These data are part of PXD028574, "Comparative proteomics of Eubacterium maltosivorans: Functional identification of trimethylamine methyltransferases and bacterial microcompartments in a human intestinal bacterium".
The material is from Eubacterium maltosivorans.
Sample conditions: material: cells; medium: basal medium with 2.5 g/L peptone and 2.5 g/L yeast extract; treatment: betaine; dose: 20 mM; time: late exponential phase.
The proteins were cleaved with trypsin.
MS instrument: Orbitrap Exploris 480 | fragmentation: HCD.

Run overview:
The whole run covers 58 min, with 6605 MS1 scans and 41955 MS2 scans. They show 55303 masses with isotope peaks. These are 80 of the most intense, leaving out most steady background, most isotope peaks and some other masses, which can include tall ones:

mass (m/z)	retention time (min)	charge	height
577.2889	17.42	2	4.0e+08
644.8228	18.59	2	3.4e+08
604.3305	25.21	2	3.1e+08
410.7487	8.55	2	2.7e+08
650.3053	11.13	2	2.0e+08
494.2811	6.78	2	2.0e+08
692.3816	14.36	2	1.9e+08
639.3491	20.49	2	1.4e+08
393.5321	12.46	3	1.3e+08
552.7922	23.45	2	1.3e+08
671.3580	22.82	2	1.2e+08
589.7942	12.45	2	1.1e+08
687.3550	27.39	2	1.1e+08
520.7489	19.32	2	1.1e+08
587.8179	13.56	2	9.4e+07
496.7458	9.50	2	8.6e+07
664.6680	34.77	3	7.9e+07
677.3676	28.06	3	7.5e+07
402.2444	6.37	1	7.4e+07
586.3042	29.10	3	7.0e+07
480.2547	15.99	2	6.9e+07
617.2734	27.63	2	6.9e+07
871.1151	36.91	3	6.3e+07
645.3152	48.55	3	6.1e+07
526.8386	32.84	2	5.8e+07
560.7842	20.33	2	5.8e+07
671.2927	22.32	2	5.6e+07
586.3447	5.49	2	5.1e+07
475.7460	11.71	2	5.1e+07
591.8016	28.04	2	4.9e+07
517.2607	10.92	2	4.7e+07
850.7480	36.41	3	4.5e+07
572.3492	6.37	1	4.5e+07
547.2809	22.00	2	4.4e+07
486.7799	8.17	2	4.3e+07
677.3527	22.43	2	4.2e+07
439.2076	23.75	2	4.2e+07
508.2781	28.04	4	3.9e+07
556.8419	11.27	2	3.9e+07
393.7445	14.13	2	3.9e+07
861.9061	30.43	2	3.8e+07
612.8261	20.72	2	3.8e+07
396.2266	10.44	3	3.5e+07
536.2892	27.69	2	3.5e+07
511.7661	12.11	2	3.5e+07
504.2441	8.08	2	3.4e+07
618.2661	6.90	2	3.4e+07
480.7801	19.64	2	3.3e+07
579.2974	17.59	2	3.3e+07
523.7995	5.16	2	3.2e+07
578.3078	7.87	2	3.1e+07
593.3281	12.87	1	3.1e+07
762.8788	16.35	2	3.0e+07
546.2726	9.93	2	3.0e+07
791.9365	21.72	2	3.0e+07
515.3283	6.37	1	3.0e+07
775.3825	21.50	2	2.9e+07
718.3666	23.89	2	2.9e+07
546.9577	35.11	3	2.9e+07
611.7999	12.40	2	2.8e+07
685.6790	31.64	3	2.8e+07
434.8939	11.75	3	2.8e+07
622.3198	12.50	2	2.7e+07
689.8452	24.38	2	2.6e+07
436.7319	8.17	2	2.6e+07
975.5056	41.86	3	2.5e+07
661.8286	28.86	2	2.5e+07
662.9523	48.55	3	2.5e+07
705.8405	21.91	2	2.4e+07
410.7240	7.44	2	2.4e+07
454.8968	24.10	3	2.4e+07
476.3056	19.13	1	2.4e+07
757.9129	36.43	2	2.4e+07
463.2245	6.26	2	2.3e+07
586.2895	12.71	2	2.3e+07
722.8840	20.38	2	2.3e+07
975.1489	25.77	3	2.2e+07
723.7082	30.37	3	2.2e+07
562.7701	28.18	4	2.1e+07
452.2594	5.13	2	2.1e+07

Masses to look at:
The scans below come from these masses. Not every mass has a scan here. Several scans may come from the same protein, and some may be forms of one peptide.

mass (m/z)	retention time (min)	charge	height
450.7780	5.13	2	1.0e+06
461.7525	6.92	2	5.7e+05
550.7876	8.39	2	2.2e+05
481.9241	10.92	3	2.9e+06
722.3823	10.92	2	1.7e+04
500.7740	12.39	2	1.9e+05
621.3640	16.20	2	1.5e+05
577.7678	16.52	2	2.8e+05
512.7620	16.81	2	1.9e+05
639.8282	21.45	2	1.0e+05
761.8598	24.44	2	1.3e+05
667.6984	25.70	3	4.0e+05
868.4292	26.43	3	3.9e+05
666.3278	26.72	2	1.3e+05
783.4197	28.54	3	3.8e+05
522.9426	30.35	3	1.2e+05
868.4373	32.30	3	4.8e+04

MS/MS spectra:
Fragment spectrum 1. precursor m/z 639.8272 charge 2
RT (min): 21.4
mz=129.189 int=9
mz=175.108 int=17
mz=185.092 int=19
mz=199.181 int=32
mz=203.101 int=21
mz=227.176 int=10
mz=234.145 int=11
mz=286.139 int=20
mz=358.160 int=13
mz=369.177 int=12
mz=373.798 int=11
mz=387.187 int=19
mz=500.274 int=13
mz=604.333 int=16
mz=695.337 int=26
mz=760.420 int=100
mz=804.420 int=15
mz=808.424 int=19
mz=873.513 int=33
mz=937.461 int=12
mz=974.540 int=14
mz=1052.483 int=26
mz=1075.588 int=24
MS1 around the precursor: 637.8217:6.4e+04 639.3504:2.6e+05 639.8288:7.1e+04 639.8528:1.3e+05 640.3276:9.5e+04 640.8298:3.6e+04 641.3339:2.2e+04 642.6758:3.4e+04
Match: LLDEIGYGAEAK (prob. 0.90)
Source protein: V-type ATP synthase subunit C (CPZ25_003370, A0A4P9C4P4)
Assigned peaks:
m/z 199.18: a(2)+
m/z 227.18: b(2)+
m/z 358.16: internal LDE
m/z 695.34: y(7)+
m/z 804.42: b(7)+
m/z 808.42: y(8)+
m/z 937.46: y(9)+
m/z 1052.48: y(10)+

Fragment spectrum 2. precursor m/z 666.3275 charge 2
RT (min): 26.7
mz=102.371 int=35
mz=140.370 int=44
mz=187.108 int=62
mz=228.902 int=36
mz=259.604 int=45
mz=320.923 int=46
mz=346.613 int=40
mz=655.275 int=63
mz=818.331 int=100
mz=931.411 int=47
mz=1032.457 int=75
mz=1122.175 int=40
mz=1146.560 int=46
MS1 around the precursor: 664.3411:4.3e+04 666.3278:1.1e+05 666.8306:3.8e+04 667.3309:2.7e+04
Match: SVLTLYSYDDR (prob. 0.99)
Source protein: Citrate synthase (CPZ25_003670, A0A4P9C778)
Assigned peaks:
m/z 187.11: b(2)+
m/z 655.28: y(5)+
m/z 818.33: y(6)+
m/z 931.41: y(7)+
m/z 1032.46: y(8)+

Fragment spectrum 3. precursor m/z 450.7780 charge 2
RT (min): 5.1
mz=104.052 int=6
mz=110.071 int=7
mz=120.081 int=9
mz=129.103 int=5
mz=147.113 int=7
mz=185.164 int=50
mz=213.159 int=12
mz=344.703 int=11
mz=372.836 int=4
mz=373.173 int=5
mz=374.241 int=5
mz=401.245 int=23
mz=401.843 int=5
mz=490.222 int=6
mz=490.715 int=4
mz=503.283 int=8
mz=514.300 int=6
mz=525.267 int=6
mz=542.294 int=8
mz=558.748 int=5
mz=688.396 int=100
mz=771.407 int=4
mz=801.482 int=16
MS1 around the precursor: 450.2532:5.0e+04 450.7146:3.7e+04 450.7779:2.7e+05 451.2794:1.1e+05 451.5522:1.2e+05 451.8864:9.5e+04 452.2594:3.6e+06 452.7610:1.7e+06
Match: VIGKENIK (prob. 0.85); else another sequence or form (prob. 0.15)
Source protein: UDP-N-acetylglucosamine 1-carboxyvinyltransferase (murA, A0A4P9CA44)
Assigned peaks:
m/z 129.10: y(1)-H2O+
m/z 147.11: y(1)+
m/z 185.16: a(2)+
m/z 213.16: b(2)+
m/z 344.70: y(6)++
m/z 374.24: y(3)+
m/z 401.25: y(7)++
m/z 503.28: y(4)+
m/z 688.40: y(6)+
m/z 801.48: y(7)+

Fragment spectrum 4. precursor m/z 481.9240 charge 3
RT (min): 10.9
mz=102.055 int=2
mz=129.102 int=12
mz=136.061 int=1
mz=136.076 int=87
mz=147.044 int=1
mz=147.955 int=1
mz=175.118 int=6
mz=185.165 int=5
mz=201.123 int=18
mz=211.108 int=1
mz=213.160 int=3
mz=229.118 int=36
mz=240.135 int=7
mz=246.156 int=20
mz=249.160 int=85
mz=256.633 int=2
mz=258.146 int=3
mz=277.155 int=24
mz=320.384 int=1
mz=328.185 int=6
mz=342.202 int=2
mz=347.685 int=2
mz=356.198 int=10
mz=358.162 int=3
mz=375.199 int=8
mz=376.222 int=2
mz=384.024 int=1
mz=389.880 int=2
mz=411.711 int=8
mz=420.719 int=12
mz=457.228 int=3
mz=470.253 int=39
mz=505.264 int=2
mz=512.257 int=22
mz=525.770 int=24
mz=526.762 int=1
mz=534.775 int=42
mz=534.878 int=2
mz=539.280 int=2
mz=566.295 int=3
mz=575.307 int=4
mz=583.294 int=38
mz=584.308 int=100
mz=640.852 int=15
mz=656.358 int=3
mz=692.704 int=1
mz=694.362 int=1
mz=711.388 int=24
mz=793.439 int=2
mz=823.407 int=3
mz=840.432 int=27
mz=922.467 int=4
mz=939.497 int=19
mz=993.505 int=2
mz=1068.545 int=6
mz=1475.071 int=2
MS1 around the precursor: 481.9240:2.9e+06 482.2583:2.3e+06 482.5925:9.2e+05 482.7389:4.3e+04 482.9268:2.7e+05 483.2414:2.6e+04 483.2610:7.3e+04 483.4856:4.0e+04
Match: YIVEVEKAHEAR (prob. 0.99)
Source protein: Rubrerythrin family protein (CPZ25_011190, A0A4P9C8N2)
Assigned peaks:
m/z 102.06: immonium E
m/z 136.08: immonium Y
m/z 175.12: y(1)+
m/z 185.17: internal IV-CO
m/z 201.12: internal VE-CO
m/z 211.11: internal VE-H2O
m/z 213.16: internal IV
m/z 229.12: internal VE
m/z 240.14: internal EK-H2O
m/z 246.16: y(2)+
m/z 249.16: a(2)+
m/z 256.63: y(4)++
m/z 258.15: internal EK
m/z 277.16: b(2)+
m/z 328.19: internal VEV
m/z 342.20: internal IVE
m/z 347.69: y(6)-NH3++
m/z 356.20: y(6)++
m/z 358.16: internal EVE
m/z 375.20: y(3)+
m/z 376.22: b(3)+
m/z 411.71: y(7)-H2O++
m/z 420.72: y(7)++
m/z 457.23: internal VEVE
m/z 470.25: y(8)++
m/z 505.26: b(4)+
m/z 512.26: y(4)+
m/z 525.77: y(9)-H2O++
m/z 534.78: y(9)++
m/z 575.31: y(10)-H2O++
m/z 583.29: y(5)+
m/z 584.31: y(10)++
m/z 640.85: y(11)++
m/z 694.36: y(6)-NH3+
m/z 711.39: y(6)+
m/z 823.41: y(7)-NH3+
m/z 840.43: y(7)+
m/z 922.47: y(8)-NH3+
m/z 939.50: y(8)+
m/z 1068.55: y(9)+

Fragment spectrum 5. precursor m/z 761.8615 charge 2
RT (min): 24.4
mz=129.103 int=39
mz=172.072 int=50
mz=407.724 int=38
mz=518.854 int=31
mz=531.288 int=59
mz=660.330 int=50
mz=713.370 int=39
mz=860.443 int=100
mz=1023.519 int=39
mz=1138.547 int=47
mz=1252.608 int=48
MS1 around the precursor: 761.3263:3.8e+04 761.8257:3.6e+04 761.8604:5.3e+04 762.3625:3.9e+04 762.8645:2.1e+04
Match: GNVNDYSLEGLEGR (prob. 0.90)
Source protein: Lactate dehydrogenase (CPZ25_012610, A0A4P9C944)
Assigned peaks:
m/z 172.07: b(2)+
m/z 531.29: y(5)+
m/z 660.33: y(6)+
m/z 860.44: y(8)+
m/z 1023.52: y(9)+
m/z 1138.55: y(10)+

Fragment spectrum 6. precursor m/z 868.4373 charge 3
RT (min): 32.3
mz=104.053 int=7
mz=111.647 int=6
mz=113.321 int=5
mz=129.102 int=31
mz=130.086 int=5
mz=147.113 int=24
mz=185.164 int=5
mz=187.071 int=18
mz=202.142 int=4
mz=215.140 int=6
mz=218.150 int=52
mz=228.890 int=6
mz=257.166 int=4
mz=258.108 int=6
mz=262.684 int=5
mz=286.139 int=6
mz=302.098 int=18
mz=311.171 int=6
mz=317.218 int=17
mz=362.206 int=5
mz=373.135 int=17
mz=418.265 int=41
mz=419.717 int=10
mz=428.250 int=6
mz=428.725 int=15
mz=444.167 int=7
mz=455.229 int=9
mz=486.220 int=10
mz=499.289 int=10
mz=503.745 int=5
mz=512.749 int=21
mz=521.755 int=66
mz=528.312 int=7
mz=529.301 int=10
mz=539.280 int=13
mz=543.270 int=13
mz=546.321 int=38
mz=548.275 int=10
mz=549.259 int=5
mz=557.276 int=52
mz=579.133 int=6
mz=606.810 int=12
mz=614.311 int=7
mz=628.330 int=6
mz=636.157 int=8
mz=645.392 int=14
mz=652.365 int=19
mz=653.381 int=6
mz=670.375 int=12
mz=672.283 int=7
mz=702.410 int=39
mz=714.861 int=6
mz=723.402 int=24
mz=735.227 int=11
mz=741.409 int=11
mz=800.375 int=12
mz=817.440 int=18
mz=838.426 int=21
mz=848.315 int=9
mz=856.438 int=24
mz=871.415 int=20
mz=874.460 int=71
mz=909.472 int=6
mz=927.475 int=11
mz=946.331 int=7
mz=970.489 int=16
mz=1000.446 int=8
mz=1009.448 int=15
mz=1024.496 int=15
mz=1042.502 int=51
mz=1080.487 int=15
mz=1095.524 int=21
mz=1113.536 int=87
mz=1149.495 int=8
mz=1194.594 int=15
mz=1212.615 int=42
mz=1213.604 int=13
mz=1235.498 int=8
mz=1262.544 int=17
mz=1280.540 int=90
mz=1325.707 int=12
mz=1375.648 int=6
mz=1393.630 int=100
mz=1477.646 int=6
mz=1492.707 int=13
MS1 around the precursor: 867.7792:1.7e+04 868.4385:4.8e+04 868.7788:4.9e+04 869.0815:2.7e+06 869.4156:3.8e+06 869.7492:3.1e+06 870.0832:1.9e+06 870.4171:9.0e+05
Match: no confident match

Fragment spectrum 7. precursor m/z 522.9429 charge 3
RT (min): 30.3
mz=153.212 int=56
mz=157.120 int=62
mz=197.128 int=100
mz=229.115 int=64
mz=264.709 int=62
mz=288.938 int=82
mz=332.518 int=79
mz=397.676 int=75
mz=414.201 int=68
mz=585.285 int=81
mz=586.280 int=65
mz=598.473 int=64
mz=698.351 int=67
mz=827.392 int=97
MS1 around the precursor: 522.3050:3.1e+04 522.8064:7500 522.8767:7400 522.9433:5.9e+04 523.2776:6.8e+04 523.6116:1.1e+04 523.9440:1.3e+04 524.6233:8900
Match: EIGVDILEIGHSER (prob. 0.60); else another sequence or form (prob. 0.40)
Source protein: Triosephosphate isomerase (CPZ25_014530, A0A4P9CCL6), if the peptide is right
Assigned peaks:
m/z 414.20: y(7)++
m/z 585.29: y(5)+
m/z 698.35: y(6)+
m/z 827.39: y(7)+

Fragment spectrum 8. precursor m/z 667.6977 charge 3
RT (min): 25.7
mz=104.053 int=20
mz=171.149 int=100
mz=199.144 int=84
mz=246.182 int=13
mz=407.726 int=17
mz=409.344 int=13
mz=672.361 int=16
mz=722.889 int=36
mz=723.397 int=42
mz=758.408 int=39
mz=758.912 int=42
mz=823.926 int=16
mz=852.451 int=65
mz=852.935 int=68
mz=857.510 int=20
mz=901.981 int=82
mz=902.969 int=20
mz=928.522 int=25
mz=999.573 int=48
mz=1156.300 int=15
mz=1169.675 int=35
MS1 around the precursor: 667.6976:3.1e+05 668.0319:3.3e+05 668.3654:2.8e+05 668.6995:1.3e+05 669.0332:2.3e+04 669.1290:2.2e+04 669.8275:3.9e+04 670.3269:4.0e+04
Match: VVVGMATC[Propionamide]GIAAGARPVMVK (prob. 0.90)
Source protein: (2Fe-2S) ferredoxin domain-containing protein (CPZ25_017165, A0A4P9CBI5)
Assigned peaks:
m/z 104.05: immonium M
m/z 171.15: a(2)+
m/z 199.14: b(2)+
m/z 246.18: y(2)+
m/z 672.36: y(13)++
m/z 722.89: y(14)++
m/z 723.40: y(14)++ M+1
m/z 758.41: y(15)++
m/z 758.91: y(15)++ M+1
m/z 823.93: y(16)++
m/z 852.45: y(17)++
m/z 857.51: y(8)+
m/z 901.98: y(18)++
m/z 928.52: y(9)+
m/z 999.57: y(10)+
m/z 1169.68: y(12)+

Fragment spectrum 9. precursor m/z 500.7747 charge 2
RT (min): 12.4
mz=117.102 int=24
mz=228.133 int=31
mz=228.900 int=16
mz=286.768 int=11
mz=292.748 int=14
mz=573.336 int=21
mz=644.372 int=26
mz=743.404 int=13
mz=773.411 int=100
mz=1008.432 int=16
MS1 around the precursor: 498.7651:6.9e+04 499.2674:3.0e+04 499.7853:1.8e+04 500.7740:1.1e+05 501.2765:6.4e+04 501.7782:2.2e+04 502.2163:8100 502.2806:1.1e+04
Match: VQEAGLIDR (prob. 0.90)
Source protein: V-type ATP synthase subunit C (CPZ25_003370, A0A4P9C4P4)
Assigned peaks:
m/z 228.13: b(2)+
m/z 573.34: y(5)+
m/z 644.37: y(6)+
m/z 773.41: y(7)+

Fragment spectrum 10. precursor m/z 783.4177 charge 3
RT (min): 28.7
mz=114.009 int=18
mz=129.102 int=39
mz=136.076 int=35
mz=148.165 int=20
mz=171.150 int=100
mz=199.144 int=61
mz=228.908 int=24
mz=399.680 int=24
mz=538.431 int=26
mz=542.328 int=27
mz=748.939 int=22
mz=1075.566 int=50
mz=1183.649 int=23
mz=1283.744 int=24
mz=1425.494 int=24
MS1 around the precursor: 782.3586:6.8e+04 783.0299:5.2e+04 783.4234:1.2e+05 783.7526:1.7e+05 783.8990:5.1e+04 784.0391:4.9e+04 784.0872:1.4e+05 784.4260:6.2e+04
Match: VVEEYTMTIVDGKVIEPVKQA (prob. 0.60); else another sequence or form (prob. 0.40)
Source protein: (2Fe-2S) ferredoxin domain-containing protein (CPZ25_017165, A0A4P9CBI5), if the peptide is right
Assigned peaks:
m/z 136.08: immonium Y
m/z 171.15: a(2)+
m/z 199.14: b(2)+
m/z 542.33: y(5)+
m/z 748.94: y(14)++
m/z 1075.57: y(19)++
m/z 1183.65: y(11)+

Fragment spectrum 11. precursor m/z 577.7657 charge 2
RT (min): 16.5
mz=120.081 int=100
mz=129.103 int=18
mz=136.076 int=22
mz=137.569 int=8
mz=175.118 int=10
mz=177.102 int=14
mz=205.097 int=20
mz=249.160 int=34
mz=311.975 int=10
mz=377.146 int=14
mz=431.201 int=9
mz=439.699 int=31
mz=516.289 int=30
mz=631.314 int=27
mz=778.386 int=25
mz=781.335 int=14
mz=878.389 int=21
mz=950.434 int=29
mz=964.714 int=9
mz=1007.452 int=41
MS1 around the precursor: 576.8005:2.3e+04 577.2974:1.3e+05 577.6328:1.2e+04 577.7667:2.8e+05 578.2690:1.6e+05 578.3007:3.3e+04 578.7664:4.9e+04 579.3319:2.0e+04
Match: FGGDFDQNVR (prob. 0.99)
Source protein: Phytoene desaturase (CPZ25_008615, A0A4P9C799)
Assigned peaks:
m/z 120.08: immonium F
m/z 175.12: y(1)+
m/z 177.10: a(2)+
m/z 205.10: b(2)+
m/z 377.15: b(4)+
m/z 516.29: y(4)+
m/z 631.31: y(5)+
m/z 778.39: y(6)+
m/z 950.43: y(8)+
m/z 1007.45: y(9)+

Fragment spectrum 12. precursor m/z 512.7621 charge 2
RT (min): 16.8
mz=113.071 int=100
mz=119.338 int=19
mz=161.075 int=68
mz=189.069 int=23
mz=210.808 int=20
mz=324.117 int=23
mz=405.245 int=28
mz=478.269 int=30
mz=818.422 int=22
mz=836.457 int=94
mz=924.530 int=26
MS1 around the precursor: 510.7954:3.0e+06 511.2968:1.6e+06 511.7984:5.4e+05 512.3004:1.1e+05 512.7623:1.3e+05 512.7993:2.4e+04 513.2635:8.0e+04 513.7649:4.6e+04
Match: GMGTSITMVK (prob. 0.60); else another sequence or form (prob. 0.40)
Source protein: Histidine kinase (CPZ25_016950, A0A4P9CDI0), if the peptide is right
Assigned peaks:
m/z 161.08: a(2)+
m/z 189.07: b(2)+
m/z 478.27: y(4)+
m/z 836.46: y(8)+

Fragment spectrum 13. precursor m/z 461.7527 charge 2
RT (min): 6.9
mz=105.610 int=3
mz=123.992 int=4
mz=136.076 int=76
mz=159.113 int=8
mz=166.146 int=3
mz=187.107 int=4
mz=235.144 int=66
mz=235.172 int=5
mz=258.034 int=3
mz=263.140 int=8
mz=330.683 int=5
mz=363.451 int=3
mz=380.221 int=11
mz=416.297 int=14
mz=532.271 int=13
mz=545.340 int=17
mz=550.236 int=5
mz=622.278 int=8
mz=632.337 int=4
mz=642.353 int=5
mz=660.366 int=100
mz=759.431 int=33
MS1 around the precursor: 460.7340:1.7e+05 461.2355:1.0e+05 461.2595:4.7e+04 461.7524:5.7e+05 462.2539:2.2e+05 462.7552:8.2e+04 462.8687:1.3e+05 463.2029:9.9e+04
Match: YVDELRK (prob. 0.98)
Source protein: UDP-N-acetylglucosamine 1-carboxyvinyltransferase (murA, A0A4P9CA44)
Assigned peaks:
m/z 136.08: immonium Y
m/z 235.14: a(2)+
m/z 263.14: b(2)+
m/z 330.68: y(5)++
m/z 380.22: y(6)++
m/z 416.30: y(3)+
m/z 545.34: y(4)+
m/z 642.35: y(5)-H2O+
m/z 660.37: y(5)+
m/z 759.43: y(6)+

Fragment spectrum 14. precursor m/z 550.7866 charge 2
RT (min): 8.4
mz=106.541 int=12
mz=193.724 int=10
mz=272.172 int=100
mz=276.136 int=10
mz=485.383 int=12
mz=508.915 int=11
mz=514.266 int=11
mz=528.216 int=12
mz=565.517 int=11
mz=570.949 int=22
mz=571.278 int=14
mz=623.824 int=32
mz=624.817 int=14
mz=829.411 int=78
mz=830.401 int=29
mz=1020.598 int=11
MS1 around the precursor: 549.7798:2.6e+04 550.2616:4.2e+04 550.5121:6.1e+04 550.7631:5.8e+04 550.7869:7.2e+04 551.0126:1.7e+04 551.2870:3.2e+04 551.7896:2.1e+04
Match: RLEDVTDPR (prob. 0.90)
Source protein: V-type ATP synthase subunit C (CPZ25_003370, A0A4P9C4P4)
Assigned peaks:
m/z 272.17: y(2)+
m/z 514.27: b(4)+
m/z 829.41: b(7)+

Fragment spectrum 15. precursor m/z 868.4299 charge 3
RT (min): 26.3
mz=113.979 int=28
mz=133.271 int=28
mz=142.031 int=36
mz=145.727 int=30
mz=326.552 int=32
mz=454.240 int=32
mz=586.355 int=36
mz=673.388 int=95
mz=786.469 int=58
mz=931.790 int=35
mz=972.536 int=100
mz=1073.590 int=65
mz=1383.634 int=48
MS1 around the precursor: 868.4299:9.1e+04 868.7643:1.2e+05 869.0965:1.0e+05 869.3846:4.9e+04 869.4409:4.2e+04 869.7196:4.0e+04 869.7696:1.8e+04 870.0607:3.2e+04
Match: LGAQNVHYEDAGQFTGEISPTQLK (prob. 0.90)
Source protein: Triosephosphate isomerase (CPZ25_014530, A0A4P9CCL6)
Assigned peaks:
m/z 586.36: y(5)+
m/z 673.39: y(6)+
m/z 786.47: y(7)+
m/z 972.54: y(9)+
m/z 1073.59: y(10)+
m/z 1383.63: b(13)+

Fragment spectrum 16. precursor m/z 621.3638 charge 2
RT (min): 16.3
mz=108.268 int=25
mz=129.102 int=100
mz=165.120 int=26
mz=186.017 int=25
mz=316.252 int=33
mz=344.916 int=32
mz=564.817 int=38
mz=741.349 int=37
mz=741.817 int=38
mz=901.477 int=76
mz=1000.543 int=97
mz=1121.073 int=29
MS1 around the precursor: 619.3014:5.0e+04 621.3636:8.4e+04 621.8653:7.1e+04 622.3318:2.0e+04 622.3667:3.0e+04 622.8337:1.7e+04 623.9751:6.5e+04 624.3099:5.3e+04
Match: IKVQEAGLIDR (prob. 0.90)
Source protein: V-type ATP synthase subunit C (CPZ25_003370, A0A4P9C4P4)
Assigned peaks:
m/z 564.82: y(10)++
m/z 901.48: y(8)+
m/z 1000.54: y(9)+

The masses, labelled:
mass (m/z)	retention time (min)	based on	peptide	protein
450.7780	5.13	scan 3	VIGKENIK	murA
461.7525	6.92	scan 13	YVDELRK	murA
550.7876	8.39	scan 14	RLEDVTDPR	V-type ATP synthase subunit C (A0A4P9C4P4)
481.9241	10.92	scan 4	YIVEVEKAHEAR	Rubrerythrin family protein (A0A4P9C8N2)
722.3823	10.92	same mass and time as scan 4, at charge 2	YIVEVEKAHEAR	Rubrerythrin family protein (A0A4P9C8N2)
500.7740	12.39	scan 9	VQEAGLIDR	V-type ATP synthase subunit C (A0A4P9C4P4)
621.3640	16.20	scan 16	IKVQEAGLIDR	V-type ATP synthase subunit C (A0A4P9C4P4)
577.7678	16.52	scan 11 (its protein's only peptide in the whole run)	FGGDFDQNVR	Phytoene desaturase (A0A4P9C799) (rests on one peptide)
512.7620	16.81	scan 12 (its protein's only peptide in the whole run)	GMGTSITMVK (uncertain)	Histidine kinase (A0A4P9CDI0), if the peptide is right (rests on one peptide)
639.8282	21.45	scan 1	LLDEIGYGAEAK	V-type ATP synthase subunit C (A0A4P9C4P4)
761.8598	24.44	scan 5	GNVNDYSLEGLEGR	Lactate dehydrogenase (A0A4P9C944)
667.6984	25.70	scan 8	VVVGMATC[Propionamide]GIAAGARPVMVK	(2Fe-2S) ferredoxin domain-containing protein (A0A4P9CBI5)
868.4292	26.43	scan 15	LGAQNVHYEDAGQFTGEISPTQLK	Triosephosphate isomerase (A0A4P9CCL6)
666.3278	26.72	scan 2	SVLTLYSYDDR	Citrate synthase (A0A4P9C778)
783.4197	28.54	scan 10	VVEEYTMTIVDGKVIEPVKQA (uncertain)	(2Fe-2S) ferredoxin domain-containing protein (A0A4P9CBI5), if the peptide is right
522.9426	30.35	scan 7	EIGVDILEIGHSER (uncertain)	Triosephosphate isomerase (A0A4P9CCL6), if the peptide is right
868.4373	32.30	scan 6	unknown	-

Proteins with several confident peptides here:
- Scans 1, 9, 14 and 16: 4 peptides of V-type ATP synthase subunit C (CPZ25_003370, A0A4P9C4P4). These scans cover residues 13-23, 40-51 and 143-151 of its 323 residues.
- Scans 3 and 13: 2 peptides of UDP-N-acetylglucosamine 1-carboxyvinyltransferase (murA, A0A4P9CA44). These scans cover residues 284-291 and 335-341 of its 425 residues.